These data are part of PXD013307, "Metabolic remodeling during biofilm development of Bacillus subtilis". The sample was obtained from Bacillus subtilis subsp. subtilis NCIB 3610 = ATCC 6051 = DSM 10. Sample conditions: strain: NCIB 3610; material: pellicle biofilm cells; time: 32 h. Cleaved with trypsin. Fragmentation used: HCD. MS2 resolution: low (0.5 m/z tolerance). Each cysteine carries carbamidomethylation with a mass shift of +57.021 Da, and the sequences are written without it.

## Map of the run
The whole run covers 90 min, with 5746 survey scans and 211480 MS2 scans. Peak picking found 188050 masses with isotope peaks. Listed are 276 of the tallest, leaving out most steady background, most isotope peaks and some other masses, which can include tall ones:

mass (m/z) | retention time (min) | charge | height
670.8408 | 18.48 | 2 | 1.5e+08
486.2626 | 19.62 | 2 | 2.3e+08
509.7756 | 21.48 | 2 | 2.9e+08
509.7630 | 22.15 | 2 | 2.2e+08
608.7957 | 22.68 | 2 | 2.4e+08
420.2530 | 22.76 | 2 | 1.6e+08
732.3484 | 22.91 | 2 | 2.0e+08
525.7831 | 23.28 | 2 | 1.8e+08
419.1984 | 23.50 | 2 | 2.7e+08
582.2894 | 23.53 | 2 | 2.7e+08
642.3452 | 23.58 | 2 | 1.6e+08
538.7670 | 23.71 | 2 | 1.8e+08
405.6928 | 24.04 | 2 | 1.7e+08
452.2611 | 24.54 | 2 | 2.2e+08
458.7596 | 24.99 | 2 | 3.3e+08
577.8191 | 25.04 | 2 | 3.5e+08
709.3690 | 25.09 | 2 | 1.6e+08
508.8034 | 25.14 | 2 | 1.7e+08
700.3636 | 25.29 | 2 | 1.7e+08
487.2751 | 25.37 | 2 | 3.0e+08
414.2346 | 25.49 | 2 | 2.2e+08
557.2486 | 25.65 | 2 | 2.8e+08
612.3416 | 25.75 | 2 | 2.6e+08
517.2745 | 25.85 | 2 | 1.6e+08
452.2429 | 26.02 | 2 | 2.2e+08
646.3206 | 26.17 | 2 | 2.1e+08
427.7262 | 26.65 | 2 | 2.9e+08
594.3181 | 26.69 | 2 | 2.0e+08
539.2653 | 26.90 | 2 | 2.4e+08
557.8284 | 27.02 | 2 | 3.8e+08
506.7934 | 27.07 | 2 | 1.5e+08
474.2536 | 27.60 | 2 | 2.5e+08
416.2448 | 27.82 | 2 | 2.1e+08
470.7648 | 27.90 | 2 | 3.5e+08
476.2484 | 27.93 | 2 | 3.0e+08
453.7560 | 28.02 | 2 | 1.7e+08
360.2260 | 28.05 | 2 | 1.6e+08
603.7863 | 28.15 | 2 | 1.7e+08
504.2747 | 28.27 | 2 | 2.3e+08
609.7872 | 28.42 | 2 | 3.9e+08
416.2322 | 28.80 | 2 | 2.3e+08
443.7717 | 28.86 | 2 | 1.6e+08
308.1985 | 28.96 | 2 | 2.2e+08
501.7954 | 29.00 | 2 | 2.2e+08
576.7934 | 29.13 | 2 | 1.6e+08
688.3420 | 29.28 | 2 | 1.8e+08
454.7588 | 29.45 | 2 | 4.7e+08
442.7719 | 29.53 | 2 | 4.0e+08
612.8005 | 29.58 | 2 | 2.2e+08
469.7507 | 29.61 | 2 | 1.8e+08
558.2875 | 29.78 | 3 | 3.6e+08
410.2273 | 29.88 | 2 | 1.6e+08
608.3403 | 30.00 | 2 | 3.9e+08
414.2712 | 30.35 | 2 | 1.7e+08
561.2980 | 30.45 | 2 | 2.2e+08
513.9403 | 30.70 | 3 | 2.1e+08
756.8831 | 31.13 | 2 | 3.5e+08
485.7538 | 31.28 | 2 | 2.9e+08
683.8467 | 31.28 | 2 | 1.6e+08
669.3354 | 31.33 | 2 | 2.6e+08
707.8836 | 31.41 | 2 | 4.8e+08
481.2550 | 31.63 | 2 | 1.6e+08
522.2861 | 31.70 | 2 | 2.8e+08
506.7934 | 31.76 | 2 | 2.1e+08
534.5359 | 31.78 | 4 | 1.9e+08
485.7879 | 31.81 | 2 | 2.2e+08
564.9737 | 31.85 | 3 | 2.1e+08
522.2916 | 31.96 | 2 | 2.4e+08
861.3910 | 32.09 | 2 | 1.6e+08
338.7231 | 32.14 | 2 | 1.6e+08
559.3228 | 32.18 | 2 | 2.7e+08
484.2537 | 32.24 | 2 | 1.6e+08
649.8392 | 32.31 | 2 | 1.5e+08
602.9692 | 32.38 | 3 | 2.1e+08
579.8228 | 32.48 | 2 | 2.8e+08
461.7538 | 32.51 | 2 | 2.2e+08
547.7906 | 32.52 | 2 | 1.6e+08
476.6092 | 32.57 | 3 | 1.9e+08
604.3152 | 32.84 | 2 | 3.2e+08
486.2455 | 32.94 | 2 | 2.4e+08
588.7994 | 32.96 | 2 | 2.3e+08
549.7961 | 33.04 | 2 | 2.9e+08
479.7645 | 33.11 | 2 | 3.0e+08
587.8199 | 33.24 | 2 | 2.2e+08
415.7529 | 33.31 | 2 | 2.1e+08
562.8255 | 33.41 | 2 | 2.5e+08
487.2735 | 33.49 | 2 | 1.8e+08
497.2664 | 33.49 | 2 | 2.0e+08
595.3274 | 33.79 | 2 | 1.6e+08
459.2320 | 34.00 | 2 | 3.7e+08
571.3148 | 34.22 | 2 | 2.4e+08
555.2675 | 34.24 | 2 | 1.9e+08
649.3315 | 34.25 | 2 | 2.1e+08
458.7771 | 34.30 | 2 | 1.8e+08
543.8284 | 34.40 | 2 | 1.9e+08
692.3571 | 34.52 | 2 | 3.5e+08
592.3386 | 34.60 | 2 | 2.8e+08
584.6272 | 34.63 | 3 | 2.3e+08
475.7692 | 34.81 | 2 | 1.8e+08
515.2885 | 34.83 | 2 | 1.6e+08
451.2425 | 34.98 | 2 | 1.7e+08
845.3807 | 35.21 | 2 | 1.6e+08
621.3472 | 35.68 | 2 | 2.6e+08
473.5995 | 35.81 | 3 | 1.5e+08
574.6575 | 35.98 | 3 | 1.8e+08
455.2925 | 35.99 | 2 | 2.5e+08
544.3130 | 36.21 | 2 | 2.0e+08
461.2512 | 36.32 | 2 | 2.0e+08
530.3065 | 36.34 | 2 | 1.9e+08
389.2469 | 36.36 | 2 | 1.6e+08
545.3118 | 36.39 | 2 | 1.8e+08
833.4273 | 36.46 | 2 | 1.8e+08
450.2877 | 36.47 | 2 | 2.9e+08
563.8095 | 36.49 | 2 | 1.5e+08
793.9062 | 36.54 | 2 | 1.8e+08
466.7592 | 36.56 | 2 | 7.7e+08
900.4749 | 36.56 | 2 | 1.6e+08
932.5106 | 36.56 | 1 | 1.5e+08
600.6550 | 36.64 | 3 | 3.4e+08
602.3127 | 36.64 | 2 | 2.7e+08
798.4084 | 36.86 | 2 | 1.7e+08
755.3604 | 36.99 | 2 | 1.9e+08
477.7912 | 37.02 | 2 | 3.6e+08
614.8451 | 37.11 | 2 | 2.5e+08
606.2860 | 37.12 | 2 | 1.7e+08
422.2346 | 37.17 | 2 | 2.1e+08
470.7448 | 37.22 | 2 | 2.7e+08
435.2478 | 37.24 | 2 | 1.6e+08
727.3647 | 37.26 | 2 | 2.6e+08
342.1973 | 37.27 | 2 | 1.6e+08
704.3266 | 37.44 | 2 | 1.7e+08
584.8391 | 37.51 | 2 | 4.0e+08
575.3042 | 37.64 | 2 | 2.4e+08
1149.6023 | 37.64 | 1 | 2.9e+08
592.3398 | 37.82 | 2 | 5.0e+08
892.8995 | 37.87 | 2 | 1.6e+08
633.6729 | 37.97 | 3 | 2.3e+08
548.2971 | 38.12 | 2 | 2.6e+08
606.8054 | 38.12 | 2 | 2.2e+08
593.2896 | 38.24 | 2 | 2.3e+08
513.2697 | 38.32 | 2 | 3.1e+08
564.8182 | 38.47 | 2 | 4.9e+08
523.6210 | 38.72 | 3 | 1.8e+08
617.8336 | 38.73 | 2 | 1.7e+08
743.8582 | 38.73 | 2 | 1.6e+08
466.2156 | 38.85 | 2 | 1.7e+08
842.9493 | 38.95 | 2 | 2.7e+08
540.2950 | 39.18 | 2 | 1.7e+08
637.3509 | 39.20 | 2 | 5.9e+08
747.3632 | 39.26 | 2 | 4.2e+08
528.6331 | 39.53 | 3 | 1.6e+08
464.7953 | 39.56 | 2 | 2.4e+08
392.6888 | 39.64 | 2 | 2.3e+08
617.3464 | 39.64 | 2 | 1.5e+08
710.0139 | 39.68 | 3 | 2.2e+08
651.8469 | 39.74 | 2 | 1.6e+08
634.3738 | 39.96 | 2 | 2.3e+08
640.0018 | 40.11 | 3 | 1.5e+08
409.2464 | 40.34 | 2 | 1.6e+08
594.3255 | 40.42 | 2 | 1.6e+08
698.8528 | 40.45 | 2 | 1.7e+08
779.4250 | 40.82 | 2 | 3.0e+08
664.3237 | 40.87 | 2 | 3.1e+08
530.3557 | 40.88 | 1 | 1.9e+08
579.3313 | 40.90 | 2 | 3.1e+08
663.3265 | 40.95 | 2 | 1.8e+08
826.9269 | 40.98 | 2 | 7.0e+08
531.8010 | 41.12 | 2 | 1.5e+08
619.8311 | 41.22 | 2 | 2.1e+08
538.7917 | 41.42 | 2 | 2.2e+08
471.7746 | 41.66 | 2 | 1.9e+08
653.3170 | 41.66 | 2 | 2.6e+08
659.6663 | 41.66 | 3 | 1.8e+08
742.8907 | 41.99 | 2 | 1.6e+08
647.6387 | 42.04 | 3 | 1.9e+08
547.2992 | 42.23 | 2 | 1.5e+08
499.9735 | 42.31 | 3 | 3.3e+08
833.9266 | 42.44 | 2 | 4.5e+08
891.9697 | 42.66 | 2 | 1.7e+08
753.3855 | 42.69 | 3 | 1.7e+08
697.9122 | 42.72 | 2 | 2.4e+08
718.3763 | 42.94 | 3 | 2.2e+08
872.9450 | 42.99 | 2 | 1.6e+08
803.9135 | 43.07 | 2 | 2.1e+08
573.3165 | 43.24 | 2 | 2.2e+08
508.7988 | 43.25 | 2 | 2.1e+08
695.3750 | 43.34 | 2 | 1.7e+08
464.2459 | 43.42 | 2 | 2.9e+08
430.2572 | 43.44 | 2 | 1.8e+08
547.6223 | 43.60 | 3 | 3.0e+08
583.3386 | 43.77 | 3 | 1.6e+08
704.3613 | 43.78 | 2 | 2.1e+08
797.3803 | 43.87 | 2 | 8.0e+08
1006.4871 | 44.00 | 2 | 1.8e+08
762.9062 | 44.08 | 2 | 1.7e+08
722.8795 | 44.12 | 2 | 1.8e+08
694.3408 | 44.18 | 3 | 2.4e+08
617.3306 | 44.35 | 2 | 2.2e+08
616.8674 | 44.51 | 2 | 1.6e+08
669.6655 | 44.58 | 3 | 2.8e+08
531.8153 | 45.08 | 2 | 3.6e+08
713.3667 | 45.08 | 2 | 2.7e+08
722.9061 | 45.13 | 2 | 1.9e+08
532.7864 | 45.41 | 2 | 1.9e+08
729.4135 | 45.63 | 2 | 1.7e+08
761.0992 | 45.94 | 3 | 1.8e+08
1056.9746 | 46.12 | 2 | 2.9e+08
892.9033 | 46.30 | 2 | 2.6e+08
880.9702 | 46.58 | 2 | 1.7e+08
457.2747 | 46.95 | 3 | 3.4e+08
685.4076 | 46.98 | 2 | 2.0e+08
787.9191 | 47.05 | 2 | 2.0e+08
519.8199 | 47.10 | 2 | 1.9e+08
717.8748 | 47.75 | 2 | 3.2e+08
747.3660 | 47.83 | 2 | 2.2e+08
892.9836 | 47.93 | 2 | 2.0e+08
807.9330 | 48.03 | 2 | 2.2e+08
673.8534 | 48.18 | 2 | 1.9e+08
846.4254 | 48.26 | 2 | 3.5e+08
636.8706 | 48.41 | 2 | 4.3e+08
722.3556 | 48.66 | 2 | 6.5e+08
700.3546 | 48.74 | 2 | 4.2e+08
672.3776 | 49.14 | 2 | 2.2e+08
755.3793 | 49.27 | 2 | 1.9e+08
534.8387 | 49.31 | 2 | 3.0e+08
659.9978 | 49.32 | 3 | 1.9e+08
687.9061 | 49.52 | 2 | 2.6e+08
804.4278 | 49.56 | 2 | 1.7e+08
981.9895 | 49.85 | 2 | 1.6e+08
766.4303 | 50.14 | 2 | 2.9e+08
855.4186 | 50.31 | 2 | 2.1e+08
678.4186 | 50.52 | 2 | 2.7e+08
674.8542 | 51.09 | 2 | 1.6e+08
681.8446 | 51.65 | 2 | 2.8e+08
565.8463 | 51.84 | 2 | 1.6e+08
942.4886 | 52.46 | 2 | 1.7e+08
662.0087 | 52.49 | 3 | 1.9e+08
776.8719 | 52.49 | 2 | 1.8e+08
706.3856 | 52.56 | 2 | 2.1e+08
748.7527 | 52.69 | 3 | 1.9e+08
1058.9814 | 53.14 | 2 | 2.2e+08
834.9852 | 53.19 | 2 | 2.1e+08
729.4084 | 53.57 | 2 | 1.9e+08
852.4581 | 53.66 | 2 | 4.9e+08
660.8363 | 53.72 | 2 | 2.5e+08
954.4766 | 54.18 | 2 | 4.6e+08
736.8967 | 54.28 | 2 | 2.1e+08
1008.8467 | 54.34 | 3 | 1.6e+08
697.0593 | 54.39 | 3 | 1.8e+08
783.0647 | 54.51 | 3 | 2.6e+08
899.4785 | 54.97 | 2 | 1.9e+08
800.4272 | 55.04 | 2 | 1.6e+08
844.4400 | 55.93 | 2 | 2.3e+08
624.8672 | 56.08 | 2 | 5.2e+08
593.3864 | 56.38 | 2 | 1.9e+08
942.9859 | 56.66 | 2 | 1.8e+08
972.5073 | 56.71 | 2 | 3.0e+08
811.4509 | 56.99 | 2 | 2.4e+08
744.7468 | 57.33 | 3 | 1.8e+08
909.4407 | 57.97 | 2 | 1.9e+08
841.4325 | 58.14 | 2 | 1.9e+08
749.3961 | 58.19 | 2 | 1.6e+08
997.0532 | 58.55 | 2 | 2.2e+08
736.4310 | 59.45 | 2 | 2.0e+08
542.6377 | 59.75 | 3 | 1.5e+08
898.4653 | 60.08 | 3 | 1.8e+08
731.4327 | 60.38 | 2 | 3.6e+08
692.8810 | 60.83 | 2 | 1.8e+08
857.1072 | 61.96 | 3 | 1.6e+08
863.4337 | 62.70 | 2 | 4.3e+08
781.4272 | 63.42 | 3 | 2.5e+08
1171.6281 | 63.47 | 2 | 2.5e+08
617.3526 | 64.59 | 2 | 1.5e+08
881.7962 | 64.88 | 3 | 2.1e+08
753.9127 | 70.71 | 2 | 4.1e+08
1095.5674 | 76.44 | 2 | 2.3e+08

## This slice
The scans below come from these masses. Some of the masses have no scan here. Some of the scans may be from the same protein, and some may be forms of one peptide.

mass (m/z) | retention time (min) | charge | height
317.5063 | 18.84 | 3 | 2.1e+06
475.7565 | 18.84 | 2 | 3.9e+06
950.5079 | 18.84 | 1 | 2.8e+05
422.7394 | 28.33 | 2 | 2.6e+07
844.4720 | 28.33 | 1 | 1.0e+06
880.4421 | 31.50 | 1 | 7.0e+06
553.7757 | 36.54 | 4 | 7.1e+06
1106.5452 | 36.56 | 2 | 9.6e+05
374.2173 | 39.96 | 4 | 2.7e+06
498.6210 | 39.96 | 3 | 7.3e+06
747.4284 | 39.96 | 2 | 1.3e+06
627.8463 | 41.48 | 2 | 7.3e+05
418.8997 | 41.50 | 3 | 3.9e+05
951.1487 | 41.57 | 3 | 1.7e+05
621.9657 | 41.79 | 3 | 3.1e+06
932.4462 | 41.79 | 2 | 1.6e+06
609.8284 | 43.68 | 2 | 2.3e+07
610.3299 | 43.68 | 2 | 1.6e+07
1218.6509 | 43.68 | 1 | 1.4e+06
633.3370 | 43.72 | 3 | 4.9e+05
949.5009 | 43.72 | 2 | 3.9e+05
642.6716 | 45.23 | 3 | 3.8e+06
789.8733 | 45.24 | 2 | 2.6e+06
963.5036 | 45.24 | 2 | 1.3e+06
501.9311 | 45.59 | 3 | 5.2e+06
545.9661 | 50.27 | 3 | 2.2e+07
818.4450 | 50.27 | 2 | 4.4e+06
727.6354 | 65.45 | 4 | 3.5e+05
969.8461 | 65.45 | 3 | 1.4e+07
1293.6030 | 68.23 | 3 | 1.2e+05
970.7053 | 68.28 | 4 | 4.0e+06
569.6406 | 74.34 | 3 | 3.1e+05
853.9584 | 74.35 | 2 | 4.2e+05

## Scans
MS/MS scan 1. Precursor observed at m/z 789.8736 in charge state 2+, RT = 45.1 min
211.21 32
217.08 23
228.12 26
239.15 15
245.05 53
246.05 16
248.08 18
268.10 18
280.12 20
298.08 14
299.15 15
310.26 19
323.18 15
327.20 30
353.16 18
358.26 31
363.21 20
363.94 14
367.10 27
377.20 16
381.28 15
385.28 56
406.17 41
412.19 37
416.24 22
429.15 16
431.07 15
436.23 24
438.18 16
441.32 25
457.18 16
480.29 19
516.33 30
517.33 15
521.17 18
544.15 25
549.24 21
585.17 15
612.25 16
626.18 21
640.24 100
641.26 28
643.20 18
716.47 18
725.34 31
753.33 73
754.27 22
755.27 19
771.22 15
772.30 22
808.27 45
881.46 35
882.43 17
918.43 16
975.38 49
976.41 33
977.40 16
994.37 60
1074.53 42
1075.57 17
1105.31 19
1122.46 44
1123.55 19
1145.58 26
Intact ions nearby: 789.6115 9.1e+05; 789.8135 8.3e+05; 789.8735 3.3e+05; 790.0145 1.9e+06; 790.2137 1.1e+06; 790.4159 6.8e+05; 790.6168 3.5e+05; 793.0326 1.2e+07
Assignments:
406.17 y3 +ACR
521.17 y4 +D
808.27 y7 +SAE
994.37 y8 +W
1122.46 y9 +Q
716.47 y12++ +PIV
245.05 b2 +FP
358.26 b3 +I
457.18 b4 +V
585.17 b5 +Q
217.08 a2
1145.58 a10
1123.55 y9 isotope
Candidates, best first:
1. FPIVQWSAEDACR (99%)
Source protein: 2-isopropylmalate synthase (leuA, P94565)

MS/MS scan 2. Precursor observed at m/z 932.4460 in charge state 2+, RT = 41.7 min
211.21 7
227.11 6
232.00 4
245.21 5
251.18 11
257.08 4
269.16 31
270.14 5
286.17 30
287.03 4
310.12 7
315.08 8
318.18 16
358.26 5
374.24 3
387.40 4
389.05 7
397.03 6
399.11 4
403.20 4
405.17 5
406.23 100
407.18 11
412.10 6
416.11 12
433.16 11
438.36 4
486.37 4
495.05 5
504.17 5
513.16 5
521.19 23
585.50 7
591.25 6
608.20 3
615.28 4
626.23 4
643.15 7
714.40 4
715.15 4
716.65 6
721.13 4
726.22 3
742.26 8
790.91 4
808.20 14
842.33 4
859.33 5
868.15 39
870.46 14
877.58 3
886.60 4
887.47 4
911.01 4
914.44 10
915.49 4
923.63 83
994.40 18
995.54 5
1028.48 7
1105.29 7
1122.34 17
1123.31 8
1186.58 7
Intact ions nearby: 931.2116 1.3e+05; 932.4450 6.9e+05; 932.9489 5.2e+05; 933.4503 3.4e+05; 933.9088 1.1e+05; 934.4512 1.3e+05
Relative to scan 1, this peptide measures about 285.14 Da heavier. Recurring here: scan 1's y3, y4, y7, y8 and y9. Shifted by that mass: that scan's b4 to 742.26 (b6 here), b5 to 870.46 (b7 here).
Assignments:
406.23 y3 +ACR
521.19 y4 +D
721.13 y6 +AE
808.20 y7 +S
994.40 y8 +W
1122.34 y9 +Q
868.15 y14++
286.17 b2 +ER
433.16 b3 +F
742.26 b6 +PIV
870.46 b7 +Q
318.18 y2-NH3
389.05 y3-NH3
504.17 y4-NH3
269.16 b2-NH3
416.11 b3-NH3
513.16 b4-NH3
626.23 b5-NH3
405.17 a3
615.28 a5
714.40 a6
1028.48 a8
1186.58 a10
923.63 parent-H2O++
407.18 y3 isotope
995.54 y8 isotope
1123.31 y9 isotope
Candidates, best first:
1. ERFPIVQWSAEDACR (99%)
Source protein: 2-isopropylmalate synthase (leuA, P94565)

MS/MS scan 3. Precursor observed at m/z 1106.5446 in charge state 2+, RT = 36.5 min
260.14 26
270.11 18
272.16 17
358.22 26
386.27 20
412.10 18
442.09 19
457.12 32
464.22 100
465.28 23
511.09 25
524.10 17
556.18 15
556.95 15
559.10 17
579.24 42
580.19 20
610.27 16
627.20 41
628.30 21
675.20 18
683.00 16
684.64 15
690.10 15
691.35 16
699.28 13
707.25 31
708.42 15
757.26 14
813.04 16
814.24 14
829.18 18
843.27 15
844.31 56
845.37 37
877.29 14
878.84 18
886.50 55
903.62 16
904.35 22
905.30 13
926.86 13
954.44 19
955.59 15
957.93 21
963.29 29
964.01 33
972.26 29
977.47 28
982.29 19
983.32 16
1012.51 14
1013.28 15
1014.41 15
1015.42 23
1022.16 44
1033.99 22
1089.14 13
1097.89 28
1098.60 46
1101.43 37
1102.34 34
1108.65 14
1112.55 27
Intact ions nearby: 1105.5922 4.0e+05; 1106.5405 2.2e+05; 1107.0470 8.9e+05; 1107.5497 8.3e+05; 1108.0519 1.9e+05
Assignments:
260.14 y2 +LK
464.22 y4 +GF
579.24 y5 +D
707.25 y6 +Q
844.31 y7 +H
1014.41 y9 +GI
1101.43 y10 +S
270.11 b3 +AVV
442.09 b5 +GD
556.18 b6 +N
627.20 b7 +A
610.27 b7-NH3
757.26 b8-NH3
954.44 a10
465.28 y4 isotope
580.19 y5 isotope
628.30 b7 isotope
708.42 y6 isotope
Candidates, best first:
1. AVVGDNAFAHESGIHQDGFLK (99%)
Source protein: 2-isopropylmalate synthase (leuA, P94565)

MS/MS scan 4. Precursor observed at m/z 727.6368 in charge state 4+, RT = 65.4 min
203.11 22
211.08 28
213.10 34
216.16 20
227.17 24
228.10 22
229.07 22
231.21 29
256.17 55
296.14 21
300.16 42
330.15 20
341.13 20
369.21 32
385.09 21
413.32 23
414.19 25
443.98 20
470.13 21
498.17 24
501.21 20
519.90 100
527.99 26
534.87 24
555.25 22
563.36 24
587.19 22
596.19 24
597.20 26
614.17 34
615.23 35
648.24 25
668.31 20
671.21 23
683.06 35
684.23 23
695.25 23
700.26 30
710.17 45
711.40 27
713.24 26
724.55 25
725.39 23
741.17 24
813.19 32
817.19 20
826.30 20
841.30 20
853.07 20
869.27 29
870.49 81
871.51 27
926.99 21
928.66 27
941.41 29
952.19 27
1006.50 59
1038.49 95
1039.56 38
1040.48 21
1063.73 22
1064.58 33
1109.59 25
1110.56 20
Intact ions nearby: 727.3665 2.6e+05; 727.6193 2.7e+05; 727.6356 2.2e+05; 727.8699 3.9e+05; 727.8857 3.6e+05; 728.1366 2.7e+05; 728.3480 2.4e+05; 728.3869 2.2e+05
Assignments:
870.49 y7
941.41 y8 +A
1038.49 y9 +P
519.90 y9++
1109.59 y10 +A
555.25 y10++
213.10 b2 +VI
614.17 b7
713.24 b8 +V
724.55 b15-H2O++
300.16 a3
871.51 y7 isotope
1039.56 y9 isotope
1110.56 y10 isotope
Candidates, best first:
1. VIDAGASVINLPDTVGYLAPAEYGNIFK (90%)
Source protein: 2-isopropylmalate synthase (leuA, P94565)

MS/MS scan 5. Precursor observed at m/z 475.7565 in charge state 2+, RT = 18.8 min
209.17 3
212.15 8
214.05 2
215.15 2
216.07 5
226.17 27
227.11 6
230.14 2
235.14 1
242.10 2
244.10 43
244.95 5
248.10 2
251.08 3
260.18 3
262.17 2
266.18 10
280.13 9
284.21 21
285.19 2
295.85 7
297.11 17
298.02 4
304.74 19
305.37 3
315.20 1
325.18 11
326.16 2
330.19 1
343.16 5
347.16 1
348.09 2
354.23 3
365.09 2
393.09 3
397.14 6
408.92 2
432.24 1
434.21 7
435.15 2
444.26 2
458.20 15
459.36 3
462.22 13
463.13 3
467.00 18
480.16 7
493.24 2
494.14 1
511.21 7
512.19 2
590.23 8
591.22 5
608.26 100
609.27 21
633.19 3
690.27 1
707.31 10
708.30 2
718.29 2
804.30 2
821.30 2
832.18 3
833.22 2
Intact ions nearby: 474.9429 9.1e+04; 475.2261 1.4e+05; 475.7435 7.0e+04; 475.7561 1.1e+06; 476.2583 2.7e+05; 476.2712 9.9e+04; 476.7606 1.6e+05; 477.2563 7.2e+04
Assignments:
284.21 y2 +HK
397.14 y3 +I
511.21 y4 +N
608.26 y5 +P
304.74 y5++
707.31 y6 +V
354.23 y6++
244.10 b2 +EN
343.16 b3 +V
804.30 b7
266.18 y2-H2O
590.23 y5-H2O
325.18 b3-H2O
216.07 a2
467.00 parent-H2O++
512.19 y4 isotope
609.27 y5 isotope
708.30 y6 isotope
Candidates, best first:
1. ENVPNIHK (99%)
Source protein: 2-isopropylmalate synthase (leuA, P94565)

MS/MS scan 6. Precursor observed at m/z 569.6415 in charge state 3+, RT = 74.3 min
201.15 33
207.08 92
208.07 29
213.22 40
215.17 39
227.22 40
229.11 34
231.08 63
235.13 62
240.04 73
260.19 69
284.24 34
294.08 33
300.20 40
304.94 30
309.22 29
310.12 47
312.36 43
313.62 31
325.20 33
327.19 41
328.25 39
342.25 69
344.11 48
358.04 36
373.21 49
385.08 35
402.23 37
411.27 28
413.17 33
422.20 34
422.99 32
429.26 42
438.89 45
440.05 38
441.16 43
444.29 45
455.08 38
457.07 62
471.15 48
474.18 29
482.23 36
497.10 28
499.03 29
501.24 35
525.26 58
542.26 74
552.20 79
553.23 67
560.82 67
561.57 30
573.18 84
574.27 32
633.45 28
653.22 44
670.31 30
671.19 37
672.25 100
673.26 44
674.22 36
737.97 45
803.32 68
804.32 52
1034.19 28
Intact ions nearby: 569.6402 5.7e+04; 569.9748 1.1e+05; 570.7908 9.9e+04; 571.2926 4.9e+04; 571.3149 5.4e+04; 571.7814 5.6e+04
Assignments:
633.45 y5
215.17 b2 +TI
457.07 b4 +KN
309.22 b5++ +C
573.18 b11++
402.23 y7++ or b7++
Candidates, best first:
1. TIKNCSVTGLARCVK (90%)
Source protein: 2-isopropylmalate synthase (leuA, P94565)

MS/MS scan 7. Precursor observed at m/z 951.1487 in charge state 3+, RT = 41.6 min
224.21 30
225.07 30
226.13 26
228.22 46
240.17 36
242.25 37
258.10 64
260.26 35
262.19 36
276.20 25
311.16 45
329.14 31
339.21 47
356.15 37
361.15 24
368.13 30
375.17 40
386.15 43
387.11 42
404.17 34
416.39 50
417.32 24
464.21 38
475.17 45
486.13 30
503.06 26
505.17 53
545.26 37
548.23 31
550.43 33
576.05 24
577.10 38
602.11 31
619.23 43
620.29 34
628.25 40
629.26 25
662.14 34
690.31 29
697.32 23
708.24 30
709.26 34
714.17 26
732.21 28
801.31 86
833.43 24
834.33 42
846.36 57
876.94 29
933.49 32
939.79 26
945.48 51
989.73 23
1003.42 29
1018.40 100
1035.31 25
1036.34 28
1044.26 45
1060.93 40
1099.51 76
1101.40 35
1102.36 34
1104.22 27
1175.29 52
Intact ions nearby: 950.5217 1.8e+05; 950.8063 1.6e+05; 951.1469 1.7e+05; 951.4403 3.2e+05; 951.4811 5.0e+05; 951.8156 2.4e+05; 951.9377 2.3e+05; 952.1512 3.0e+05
Assignments:
276.20 y2 +EK
404.17 y3 +Q
505.17 y4 +T
619.23 y5 +N
732.21 y6 +L
846.36 y7 +N
945.48 y8 +V
1099.51 y10 +PG
1044.26 y19++
1101.40 y20++ +D
1175.29 y21++ +F
242.25 b2 +KI
356.15 b3 +N
833.43 b14++
876.94 b15++ +S
1003.42 b18++ +PGV
1060.93 b19++ +N
224.21 b2-H2O
486.13 b4-NH3
Candidates, best first:
1. KINFFDTTLRDGEQSPGVNLNTQEK (99%)
Source protein: 2-isopropylmalate synthase (leuA, P94565)

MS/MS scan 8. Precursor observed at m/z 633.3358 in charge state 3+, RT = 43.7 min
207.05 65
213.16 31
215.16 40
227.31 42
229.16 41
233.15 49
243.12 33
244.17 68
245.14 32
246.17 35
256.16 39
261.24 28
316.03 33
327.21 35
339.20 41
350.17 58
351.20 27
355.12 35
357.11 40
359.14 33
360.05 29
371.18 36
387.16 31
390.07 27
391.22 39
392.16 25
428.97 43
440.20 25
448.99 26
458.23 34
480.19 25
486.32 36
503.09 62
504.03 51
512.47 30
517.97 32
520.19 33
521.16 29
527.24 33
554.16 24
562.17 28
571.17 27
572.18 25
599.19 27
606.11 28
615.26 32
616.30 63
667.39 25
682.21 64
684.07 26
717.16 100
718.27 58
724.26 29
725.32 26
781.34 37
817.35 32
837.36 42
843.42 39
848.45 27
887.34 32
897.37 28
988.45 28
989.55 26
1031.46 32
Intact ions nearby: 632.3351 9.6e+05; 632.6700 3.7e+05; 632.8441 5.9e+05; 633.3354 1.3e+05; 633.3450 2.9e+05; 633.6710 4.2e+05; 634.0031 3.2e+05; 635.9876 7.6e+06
Assignments:
503.09 y4
616.30 y5 +L
717.16 y6 +T
887.34 y8 +GI
988.45 y9 +T
244.17 b2 +KD
554.16 b4 +FY
682.21 b5 +Q
781.34 b6 +V
599.19 y5-NH3
391.22 b3 or b6++
718.27 y6 isotope
Candidates, best first:
1. KDFYQVETGITLNEIK (99%)
Source protein: 2-isopropylmalate synthase (leuA, P94565)

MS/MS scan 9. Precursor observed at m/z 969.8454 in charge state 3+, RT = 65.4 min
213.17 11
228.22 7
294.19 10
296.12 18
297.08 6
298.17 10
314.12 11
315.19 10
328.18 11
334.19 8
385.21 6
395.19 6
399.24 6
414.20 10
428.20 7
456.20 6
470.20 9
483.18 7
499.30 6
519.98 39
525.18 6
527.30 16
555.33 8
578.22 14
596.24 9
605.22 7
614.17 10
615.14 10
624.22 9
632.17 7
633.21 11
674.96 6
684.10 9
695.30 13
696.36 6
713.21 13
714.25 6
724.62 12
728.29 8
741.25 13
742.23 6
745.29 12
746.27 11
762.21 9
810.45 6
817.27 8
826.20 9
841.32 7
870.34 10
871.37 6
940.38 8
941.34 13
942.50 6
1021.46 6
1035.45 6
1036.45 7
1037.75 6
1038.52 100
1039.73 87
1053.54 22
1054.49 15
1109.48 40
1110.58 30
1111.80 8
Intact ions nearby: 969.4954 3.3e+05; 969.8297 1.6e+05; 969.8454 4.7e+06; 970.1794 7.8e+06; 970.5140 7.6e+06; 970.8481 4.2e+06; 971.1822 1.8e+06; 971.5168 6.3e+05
The same neutral mass as scan 4, in a different charge state and at about the same time. Shared peaks include scan 4's b7, b8, y7, y8, y9, y9++, y10 and y10++.
Assignments:
294.19 y2 +FK
578.22 y5 +GNI
741.25 y6 +Y
870.34 y7 +E
941.34 y8 +A
1038.52 y9 +P
519.98 y9++
1109.48 y10 +A
555.33 y10++
213.17 b2 +VI
328.18 b3 +D
399.24 b4 +A
456.20 b5 +G
527.30 b6 +A
614.17 b7 +S
713.21 b8 +V
940.38 b10 +IN
1053.54 b11 +L
684.10 b14++ +PDT
1021.46 y9-NH3
596.24 b7-H2O
695.30 b8-H2O
1035.45 b11-H2O
1036.45 b11-NH3
674.96 b14-H2O++
724.62 b15-H2O++
428.20 a5
696.36 b8-H2O isotope
714.25 b8 isotope
742.23 y6 isotope
871.37 y7 isotope
942.50 y8 isotope
1054.49 b11 isotope
1110.58 y10 isotope
Candidates, best first:
1. VIDAGASVINLPDTVGYLAPAEYGNIFK (99%)
Source protein: 2-isopropylmalate synthase (leuA, P94565)

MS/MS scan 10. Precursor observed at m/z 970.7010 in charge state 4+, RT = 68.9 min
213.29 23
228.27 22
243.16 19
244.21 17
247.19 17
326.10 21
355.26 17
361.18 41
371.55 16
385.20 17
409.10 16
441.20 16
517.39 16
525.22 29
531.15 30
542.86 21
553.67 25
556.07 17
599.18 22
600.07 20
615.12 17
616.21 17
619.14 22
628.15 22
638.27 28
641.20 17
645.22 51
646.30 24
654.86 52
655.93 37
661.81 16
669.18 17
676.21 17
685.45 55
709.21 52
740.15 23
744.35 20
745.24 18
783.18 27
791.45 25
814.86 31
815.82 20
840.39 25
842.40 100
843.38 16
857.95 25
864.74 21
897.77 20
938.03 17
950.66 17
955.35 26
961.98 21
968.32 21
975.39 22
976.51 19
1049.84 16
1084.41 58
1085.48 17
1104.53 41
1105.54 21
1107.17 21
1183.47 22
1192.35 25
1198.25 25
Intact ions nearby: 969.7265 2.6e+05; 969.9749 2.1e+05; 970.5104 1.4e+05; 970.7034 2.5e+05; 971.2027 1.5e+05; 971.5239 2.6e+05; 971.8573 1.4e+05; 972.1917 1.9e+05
Assignments:
361.18 y3 +GER
531.15 y5 +GI
645.22 y6 +N
744.35 y7 +V
975.39 y9 +CA
1104.53 y10 +E
409.10 b4
525.22 b9++
553.67 b10++ +G
619.14 b11++ +M
654.86 b12++ +A
840.39 b16++
968.32 b19++ +LAA
646.30 y6 isotope
1105.54 y10 isotope
Candidates, best first:
1. LSAHCHDDLGMAVANSLAAIEN(+0.98)GADQIECAVNGIGER (60%)
2. LSAHCHDDLGMAVAN(+0.98)SLAAIENGADQIECAVNGIGER (10%)
3. LSAHCHDDLGMAVANSLAAIENGADQIECAVNGIGER via the M+1 peak (5%)
Source protein: 2-isopropylmalate synthase (leuA, P94565), if the peptide is right

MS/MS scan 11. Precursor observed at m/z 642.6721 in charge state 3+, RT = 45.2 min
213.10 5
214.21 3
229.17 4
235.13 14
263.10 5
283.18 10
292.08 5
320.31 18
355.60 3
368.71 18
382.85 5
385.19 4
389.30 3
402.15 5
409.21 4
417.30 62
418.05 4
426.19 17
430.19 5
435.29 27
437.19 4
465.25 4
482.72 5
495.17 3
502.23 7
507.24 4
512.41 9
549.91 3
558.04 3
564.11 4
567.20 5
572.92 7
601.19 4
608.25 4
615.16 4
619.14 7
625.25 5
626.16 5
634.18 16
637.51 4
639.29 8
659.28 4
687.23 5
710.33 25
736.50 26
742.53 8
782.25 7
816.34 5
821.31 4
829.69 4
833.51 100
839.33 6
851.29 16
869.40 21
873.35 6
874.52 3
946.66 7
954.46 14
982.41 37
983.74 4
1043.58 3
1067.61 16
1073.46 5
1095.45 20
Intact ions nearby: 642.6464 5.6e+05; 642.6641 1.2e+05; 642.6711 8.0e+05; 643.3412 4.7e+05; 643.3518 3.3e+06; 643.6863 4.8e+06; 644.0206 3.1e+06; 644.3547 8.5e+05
Assignments:
659.28 y5
1043.58 y9
572.92 y10++ +T
637.51 y11++ +E
263.10 b2 +DF
426.19 b3 +Y
782.25 b6 +QVE
634.18 b11++
235.13 a2
Candidates, best first:
1. DFYQVETGITLNEIKR (90%)
Source protein: 2-isopropylmalate synthase (leuA, P94565)

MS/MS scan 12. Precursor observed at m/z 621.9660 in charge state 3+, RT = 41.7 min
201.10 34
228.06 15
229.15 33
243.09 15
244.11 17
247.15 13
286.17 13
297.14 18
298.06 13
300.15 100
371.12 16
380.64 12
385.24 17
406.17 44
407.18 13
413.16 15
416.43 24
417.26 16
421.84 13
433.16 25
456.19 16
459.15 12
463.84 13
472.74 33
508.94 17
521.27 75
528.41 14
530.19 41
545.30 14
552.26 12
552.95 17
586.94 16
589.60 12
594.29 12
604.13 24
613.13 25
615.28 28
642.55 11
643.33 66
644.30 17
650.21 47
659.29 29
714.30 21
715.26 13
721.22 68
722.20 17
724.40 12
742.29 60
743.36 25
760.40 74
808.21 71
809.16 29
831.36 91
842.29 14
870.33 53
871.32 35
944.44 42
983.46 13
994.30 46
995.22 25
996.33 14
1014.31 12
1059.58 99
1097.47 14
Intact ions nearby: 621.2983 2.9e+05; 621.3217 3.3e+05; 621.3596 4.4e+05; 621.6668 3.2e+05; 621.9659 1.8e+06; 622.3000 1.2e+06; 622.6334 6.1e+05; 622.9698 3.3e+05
The same neutral mass as scan 2, in a different charge state and at about the same time. The peaks in common include that scan's b3, b6, b7, y3, y4, y6, y7 and y8.
Assignments:
406.17 y3 +ACR
521.27 y4 +D
650.21 y5 +E
721.22 y6 +A
808.21 y7 +S
994.30 y8 +W
286.17 b2 +ER
433.16 b3 +F
530.19 b4 +P
643.33 b5 +I
742.29 b6 +V
870.33 b7 +Q
724.40 b6-H2O
615.28 a5
407.18 y3 isotope
644.30 b5 isotope
722.20 y6 isotope
743.36 b6 isotope
809.16 y7 isotope
871.32 b7 isotope
995.22 y8 isotope
Candidates, best first:
1. ERFPIVQWSAEDACR (99%)
Source protein: 2-isopropylmalate synthase (leuA, P94565)

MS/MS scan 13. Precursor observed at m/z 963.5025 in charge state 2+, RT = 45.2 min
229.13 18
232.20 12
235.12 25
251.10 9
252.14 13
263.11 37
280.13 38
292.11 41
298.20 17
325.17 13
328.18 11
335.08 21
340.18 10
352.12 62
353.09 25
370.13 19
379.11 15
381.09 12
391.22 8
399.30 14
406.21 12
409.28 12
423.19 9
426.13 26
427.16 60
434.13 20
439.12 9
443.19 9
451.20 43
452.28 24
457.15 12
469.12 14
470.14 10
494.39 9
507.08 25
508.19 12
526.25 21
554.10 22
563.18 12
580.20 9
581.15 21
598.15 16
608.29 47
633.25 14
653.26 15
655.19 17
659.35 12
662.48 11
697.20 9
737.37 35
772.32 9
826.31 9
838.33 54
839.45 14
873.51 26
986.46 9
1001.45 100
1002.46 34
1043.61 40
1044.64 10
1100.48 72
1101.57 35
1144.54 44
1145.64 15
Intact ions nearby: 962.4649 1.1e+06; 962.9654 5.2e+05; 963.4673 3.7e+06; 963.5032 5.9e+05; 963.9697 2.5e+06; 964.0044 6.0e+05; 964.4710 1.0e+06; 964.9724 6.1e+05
The same neutral mass as scan 11, at another charge and at about the same time. Recurring here: that scan's b2, b3, y5 and y9.
Assignments:
659.35 y5
772.32 y6 +L
873.51 y7 +T
986.46 y8 +I
1043.61 y9 +G
1144.54 y10 +T
263.11 b2 +DF
426.13 b3 +Y
554.10 b4 +Q
653.26 b5 +V
399.30 y3-NH3
235.12 a2
526.25 a4
1044.64 y9 isotope
1145.64 y10 isotope
Candidates, best first:
1. DFYQVETGITLNEIKR (90%)
Source protein: 2-isopropylmalate synthase (leuA, P94565)

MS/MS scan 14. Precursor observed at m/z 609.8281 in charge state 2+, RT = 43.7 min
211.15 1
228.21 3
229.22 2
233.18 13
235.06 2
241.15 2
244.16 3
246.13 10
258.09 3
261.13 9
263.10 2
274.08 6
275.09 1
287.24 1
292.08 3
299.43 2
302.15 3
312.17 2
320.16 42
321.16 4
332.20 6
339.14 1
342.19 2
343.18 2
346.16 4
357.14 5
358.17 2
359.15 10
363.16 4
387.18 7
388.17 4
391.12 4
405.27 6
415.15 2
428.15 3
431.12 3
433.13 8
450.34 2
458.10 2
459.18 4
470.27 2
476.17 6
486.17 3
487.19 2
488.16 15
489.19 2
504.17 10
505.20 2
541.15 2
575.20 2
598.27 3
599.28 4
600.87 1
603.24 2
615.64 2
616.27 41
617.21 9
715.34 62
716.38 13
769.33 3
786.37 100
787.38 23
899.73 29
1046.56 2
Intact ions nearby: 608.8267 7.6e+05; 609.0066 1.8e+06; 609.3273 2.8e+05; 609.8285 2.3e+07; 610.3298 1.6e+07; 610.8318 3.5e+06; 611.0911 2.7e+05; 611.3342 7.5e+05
Assignments:
246.13 y2 +AR
359.15 y3 +I
488.16 y4 +E
616.27 y5 +Q
715.34 y6 +V
786.37 y7 +A
1046.56 y9 +FL
320.16 b3 +GDF
433.13 b4 +L
504.17 b5 +A
603.24 b6 +V
598.27 y5-H2O
599.28 y5-NH3
769.33 y7-NH3
302.15 b3-H2O
415.15 b4-H2O
486.17 b5-H2O
292.08 a3
405.27 a4
476.17 a5
489.19 y4 isotope
505.20 b5 isotope
617.21 y5 isotope
716.38 y6 isotope
787.38 y7 isotope
Candidates, best first:
1. GDFLAVQEIAR (99%)
Source protein: 2-isopropylmalate synthase (leuA, P94565)

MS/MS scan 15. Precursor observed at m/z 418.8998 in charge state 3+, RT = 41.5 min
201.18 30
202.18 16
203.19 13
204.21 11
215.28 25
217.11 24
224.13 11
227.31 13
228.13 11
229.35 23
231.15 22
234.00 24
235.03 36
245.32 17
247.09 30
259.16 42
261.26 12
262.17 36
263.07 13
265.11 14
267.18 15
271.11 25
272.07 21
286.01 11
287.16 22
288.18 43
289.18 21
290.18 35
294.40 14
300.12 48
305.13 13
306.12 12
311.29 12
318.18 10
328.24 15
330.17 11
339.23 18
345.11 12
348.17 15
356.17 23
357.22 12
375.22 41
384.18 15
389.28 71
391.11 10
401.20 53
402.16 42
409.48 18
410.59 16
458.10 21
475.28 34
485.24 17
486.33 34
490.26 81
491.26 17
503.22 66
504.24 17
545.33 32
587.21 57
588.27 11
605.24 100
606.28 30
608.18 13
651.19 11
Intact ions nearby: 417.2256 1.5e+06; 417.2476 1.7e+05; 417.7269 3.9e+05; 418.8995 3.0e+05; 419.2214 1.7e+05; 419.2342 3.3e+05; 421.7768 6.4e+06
Assignments:
288.18 y2 +LR
389.28 y3 +T
490.26 y4 +T
605.24 y5 +D
356.17 b3 +KIN
503.22 b4 +F
271.11 y2-NH3
224.13 b2-H2O
485.24 b4-H2O
491.26 y4 isotope
504.24 b4 isotope
606.28 y5 isotope
Candidates, best first:
1. KINFFDTTLR (99%)
Source protein: 2-isopropylmalate synthase (leuA, P94565)

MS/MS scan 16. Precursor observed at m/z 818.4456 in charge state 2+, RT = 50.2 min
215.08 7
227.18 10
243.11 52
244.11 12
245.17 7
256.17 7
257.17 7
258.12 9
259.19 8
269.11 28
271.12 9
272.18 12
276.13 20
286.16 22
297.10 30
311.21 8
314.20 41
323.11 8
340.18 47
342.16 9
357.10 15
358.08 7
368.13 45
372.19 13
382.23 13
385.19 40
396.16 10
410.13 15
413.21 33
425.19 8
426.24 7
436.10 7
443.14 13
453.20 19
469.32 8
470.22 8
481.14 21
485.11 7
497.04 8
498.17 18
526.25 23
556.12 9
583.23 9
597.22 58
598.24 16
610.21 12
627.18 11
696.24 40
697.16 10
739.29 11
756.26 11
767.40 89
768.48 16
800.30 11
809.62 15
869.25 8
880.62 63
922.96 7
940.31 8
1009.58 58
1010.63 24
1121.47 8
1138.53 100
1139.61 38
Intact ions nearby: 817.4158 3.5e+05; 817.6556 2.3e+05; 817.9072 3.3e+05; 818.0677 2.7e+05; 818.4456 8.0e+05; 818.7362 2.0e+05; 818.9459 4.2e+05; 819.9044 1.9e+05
Assignments:
276.13 y2 +TR
413.21 y3 +H
526.25 y4 +L
597.22 y5 +A
696.24 y6 +V
767.40 y7 +A
880.62 y8 +I
1009.58 y9 +E
1138.53 y10 +E
243.11 b3 +AGN
314.20 b4 +A
385.19 b5 +A
498.17 b6 +L
627.18 b7 +E
756.26 b8 +E
940.31 b10 +IA
258.12 y2-H2O
396.16 y3-NH3
297.10 b4-NH3
368.13 b5-NH3
481.14 b6-NH3
610.21 b7-NH3
739.29 b8-NH3
215.08 a3
286.16 a4
357.10 a5
470.22 a6
809.62 parent-H2O++
598.24 y5 isotope
697.16 y6 isotope
768.48 y7 isotope
1010.63 y9 isotope
1139.61 y10 isotope
Candidates, best first:
1. AGNAALEEIAVALHTR (99%)
Source protein: 2-isopropylmalate synthase (leuA, P94565)

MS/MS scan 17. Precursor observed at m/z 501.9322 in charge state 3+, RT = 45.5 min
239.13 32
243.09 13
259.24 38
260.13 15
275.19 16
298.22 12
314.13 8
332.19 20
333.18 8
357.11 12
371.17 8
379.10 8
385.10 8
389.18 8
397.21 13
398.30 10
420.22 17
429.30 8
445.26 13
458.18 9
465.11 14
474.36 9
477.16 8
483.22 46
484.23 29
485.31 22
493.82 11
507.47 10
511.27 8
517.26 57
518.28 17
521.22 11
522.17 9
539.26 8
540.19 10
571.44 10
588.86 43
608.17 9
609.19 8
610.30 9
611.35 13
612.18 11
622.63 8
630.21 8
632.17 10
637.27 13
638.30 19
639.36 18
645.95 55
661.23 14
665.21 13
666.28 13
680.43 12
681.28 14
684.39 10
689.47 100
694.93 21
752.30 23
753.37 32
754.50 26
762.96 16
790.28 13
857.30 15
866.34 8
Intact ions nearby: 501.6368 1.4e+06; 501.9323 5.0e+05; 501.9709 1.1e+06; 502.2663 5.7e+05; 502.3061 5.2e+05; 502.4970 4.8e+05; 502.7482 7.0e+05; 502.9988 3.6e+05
Assignments:
420.22 y4
517.26 y5 +P
259.24 y5++
632.17 y12++
357.11 b4
518.28 y5 isotope
Candidates, best first:
1. LGADIIEAGFPASSR (60%)
Source protein: 2-isopropylmalate synthase (leuA, P94565), if the peptide is right

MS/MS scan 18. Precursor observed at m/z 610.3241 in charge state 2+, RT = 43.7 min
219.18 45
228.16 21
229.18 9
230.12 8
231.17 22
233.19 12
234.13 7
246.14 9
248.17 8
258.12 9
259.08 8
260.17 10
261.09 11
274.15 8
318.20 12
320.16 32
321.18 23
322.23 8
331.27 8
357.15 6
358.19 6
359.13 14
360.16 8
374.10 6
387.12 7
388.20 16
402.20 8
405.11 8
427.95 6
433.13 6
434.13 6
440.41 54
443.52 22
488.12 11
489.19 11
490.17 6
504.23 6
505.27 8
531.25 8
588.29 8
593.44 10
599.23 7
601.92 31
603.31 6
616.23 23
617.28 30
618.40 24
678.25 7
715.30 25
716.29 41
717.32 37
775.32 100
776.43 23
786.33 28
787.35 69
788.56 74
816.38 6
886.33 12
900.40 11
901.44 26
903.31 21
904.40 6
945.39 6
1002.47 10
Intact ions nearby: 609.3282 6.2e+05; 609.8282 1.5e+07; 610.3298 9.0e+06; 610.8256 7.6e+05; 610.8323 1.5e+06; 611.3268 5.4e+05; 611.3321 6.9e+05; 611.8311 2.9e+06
Relative to scan 14, the neutral mass is about 0.99 Da heavier. The peaks in common include scan 14's b3, b4, b5, b6, y2, y3 and y4.
Assignments:
246.14 y2 +AR
359.13 y3 +I
488.12 y4 +E
617.28 y5 +Q(+0.98)
716.29 y6 +V
787.35 y7 +A
900.40 y8 +L
320.16 b3 +GDF
433.13 b4 +L
504.23 b5 +A
603.31 b6 +V
228.16 y2-H2O
599.23 y5-H2O
715.30 b7-NH3
405.11 a4
Candidates, best first:
1. GDFLAVQ(+0.98)EIAR (85%)
Source protein: 2-isopropylmalate synthase (leuA, P94565)

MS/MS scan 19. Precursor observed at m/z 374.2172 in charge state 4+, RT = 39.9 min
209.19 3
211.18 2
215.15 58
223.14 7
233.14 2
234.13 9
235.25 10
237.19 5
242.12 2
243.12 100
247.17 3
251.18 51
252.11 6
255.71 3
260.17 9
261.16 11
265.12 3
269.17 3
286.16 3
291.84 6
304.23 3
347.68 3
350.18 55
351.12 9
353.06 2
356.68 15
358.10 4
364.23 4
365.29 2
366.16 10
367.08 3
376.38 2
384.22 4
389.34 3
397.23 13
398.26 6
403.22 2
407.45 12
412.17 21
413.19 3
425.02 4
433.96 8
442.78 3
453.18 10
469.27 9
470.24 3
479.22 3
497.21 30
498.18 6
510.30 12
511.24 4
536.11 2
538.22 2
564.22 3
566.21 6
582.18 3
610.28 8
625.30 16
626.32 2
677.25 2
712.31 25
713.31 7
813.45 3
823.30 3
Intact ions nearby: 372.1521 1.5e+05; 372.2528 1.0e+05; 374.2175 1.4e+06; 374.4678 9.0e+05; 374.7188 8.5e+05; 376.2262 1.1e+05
Assignments:
260.17 y2 +LK
397.23 y3 +H
510.30 y4 +I
625.30 y5 +D
712.31 y6 +S
356.68 y6++
813.45 y7 +T
407.45 y7++
442.78 y8++ +A
251.18 b2 +IH
350.18 b3 +V
497.21 b4 +F
610.28 b5 +I
412.17 b11+++
242.12 y2-H2O
243.12 y2-NH3
233.14 b2-H2O
234.13 b2-NH3
479.22 b4-H2O
223.14 a2
469.27 a4
351.12 b3 isotope
498.18 b4 isotope
511.24 y4 isotope
626.32 y5 isotope
713.31 y6 isotope
Candidates, best first:
1. IHVFIATSDIHLK (99%)
Source protein: 2-isopropylmalate synthase (leuA, P94565)

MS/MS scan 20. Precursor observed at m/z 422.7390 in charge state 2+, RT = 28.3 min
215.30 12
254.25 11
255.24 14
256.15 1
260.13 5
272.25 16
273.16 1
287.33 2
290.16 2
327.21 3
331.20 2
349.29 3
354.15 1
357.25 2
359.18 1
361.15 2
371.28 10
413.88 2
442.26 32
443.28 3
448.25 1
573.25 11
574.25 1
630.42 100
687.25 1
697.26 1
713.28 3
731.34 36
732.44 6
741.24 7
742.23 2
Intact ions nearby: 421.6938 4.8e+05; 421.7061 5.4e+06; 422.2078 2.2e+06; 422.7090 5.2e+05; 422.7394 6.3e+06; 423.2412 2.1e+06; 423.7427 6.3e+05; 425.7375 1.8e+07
Assignments:
371.28 y3 +VPR
442.26 y4 +A
630.42 y6 +GM
731.34 y7 +T
215.30 b2 +LT
713.28 y7-H2O
254.25 b3-H2O or y2-H2O
255.24 y2-NH3 or b3-NH3
272.25 y2 or b3
573.25 b6 or y5
443.28 y4 isotope
732.44 y7 isotope
Candidates, best first:
1. LTGMAVPR (99%)
Source protein: 2-isopropylmalate synthase (leuA, P94565)

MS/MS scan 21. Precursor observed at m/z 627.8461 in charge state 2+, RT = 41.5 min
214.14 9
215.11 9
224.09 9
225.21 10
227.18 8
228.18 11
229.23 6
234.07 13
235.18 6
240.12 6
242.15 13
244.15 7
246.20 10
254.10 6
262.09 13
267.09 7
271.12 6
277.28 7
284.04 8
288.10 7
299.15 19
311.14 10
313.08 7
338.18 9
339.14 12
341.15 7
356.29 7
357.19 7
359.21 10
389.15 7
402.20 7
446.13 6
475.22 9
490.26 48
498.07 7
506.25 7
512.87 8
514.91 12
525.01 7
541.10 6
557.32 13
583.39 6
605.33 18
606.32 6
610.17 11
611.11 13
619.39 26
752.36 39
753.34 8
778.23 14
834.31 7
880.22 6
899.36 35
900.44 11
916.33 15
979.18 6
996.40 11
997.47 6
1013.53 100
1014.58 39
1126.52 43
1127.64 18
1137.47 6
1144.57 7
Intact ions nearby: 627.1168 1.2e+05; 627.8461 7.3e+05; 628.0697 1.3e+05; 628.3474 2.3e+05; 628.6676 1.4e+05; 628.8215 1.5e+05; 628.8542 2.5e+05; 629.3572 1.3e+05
Same neutral mass as scan 15, in a different charge state and at about the same time. Recurring here: scan 15's b3, y2, y3, y4 and y5.
Assignments:
288.10 y2 +LR
389.15 y3 +T
490.26 y4 +T
605.33 y5 +D
752.36 y6 +F
899.36 y7 +F
1013.53 y8 +N
1126.52 y9 +I
242.15 b2 +KI
356.29 b3 +N
271.12 y2-NH3
996.40 y8-NH3
224.09 b2-H2O
225.21 b2-NH3
338.18 b3-H2O
339.14 b3-NH3
214.14 a2
475.22 a4 or b8-H2O++
606.32 y5 isotope
753.34 y6 isotope
900.44 y7 isotope
997.47 y8-NH3 isotope
1014.58 y8 isotope
1127.64 y9 isotope
Candidates, best first:
1. KINFFDTTLR (99%)
Source protein: 2-isopropylmalate synthase (leuA, P94565)

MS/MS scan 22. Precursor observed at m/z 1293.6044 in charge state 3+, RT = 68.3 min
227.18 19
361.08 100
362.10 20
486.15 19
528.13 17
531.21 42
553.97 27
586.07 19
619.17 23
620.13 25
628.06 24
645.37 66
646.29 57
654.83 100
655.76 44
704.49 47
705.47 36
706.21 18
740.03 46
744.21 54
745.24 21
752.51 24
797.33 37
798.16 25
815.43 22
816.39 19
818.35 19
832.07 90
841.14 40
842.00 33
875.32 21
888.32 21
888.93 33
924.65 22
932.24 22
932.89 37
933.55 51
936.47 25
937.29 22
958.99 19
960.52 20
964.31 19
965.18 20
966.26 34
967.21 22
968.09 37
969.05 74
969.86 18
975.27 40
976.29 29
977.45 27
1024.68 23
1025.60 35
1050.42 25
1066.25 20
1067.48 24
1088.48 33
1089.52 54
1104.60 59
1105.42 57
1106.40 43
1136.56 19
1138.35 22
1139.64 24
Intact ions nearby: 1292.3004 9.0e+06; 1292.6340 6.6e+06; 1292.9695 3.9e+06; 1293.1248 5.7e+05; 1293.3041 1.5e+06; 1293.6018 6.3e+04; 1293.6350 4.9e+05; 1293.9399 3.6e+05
Assignments:
361.08 y3 +GER
531.21 y5 +GI
645.37 y6 +N
744.21 y7 +V
815.43 y8 +A
975.27 y9 +C
1104.60 y10 +E
706.21 b6
936.47 b8 +DD
553.97 b10++ +LG
619.17 b11++ +M
654.83 b12++ +A
704.49 b13++ +V
740.03 b14++ +A
932.89 b18++
968.09 b19++ +A
1024.68 b20++ +I
969.05 b28+++
958.99 b19-H2O++
362.10 y3 isotope
745.24 y7 isotope
976.29 y9 isotope
Candidates, best first:
1. LSAHCHDDLGMAVANSLAAIENGADQIECAVNGIGER (99%)
Source protein: 2-isopropylmalate synthase (leuA, P94565)

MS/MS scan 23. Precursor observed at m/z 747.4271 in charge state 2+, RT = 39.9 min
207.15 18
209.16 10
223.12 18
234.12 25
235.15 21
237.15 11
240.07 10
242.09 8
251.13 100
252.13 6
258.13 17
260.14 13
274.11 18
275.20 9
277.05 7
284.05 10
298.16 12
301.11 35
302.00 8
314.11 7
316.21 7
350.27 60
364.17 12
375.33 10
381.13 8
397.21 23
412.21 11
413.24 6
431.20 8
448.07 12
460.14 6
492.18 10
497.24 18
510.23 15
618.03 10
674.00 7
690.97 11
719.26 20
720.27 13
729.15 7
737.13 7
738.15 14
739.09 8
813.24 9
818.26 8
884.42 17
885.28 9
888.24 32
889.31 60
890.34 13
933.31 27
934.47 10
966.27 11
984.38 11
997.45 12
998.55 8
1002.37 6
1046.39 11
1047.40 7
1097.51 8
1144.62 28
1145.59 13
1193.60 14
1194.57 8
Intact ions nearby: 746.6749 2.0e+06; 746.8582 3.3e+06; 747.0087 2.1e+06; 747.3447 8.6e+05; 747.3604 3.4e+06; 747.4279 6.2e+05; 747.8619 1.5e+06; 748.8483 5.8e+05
Same neutral mass as scan 19, in a different charge state and at about the same time. Recurring here: that scan's b2, b3, b4, y2, y3 and y4.
Assignments:
260.14 y2 +LK
397.21 y3 +H
510.23 y4 +I
884.42 y8
997.45 y9 +I
1144.62 y10 +F
690.97 y12++ +HV
251.13 b2 +IH
350.27 b3 +V
497.24 b4 +F
984.38 b9
1097.51 b10 +I
242.09 y2-H2O
223.12 a2
885.28 y8 isotope
998.55 y9 isotope
1145.59 y10 isotope
Candidates, best first:
1. IHVFIATSDIHLK (99%)
Source protein: 2-isopropylmalate synthase (leuA, P94565)

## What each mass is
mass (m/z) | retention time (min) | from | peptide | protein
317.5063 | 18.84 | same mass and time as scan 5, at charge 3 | ENVPNIHK | leuA
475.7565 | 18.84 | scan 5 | ENVPNIHK | leuA
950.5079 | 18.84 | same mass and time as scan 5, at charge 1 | ENVPNIHK | leuA
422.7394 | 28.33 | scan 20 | LTGMAVPR | leuA
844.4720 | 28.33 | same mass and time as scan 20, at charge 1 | LTGMAVPR | leuA
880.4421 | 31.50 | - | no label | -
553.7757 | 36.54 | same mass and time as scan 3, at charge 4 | AVVGDNAFAHESGIHQDGFLK | leuA
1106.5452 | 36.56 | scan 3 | AVVGDNAFAHESGIHQDGFLK | leuA
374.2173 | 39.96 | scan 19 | IHVFIATSDIHLK | leuA
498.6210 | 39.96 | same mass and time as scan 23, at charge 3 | IHVFIATSDIHLK | leuA
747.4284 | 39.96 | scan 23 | IHVFIATSDIHLK | leuA
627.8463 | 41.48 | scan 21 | KINFFDTTLR | leuA
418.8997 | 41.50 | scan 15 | KINFFDTTLR | leuA
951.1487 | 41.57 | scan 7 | KINFFDTTLRDGEQSPGVNLNTQEK | leuA
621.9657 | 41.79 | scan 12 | ERFPIVQWSAEDACR | leuA
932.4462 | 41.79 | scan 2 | ERFPIVQWSAEDACR | leuA
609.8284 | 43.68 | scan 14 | GDFLAVQEIAR | leuA
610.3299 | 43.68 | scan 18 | GDFLAVQ(+0.98)EIAR | leuA
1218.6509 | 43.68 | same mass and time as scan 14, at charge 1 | GDFLAVQEIAR | leuA
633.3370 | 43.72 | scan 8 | KDFYQVETGITLNEIK | leuA
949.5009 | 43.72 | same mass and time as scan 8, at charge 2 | KDFYQVETGITLNEIK | leuA
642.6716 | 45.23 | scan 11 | DFYQVETGITLNEIKR | leuA
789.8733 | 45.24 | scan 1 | FPIVQWSAEDACR | leuA
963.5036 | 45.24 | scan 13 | DFYQVETGITLNEIKR | leuA
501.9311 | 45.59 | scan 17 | LGADIIEAGFPASSR (uncertain) | leuA, if the peptide is right
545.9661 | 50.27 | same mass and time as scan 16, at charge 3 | AGNAALEEIAVALHTR | leuA
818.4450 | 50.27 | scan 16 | AGNAALEEIAVALHTR | leuA
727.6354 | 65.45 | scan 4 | VIDAGASVINLPDTVGYLAPAEYGNIFK | leuA
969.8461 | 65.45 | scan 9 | VIDAGASVINLPDTVGYLAPAEYGNIFK | leuA
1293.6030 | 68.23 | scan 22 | LSAHCHDDLGMAVANSLAAIENGADQIECAVNGIGER | leuA
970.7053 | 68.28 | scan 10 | LSAHCHDDLGMAVANSLAAIEN(+0.98)GADQIECAVNGIGER (uncertain) | leuA, if the peptide is right
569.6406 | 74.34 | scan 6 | TIKNCSVTGLARCVK | leuA
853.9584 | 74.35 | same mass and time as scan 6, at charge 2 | TIKNCSVTGLARCVK | leuA

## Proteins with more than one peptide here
- Scans 1, 2, 3, 4, 5, 6, 7, 8, 9, 11, 12, 13, 14, 15, 16, 18, 19, 20, 21, 22 and 23: 15 peptides of 2-isopropylmalate synthase (leuA, P94565). These scans cover residues 3-27, 52-77, 95-107, 130-144, 157-184, 188-195, 198-267, 275-282 and 285-305 of its 518 residues. Scans 10 and 17 may belong here too.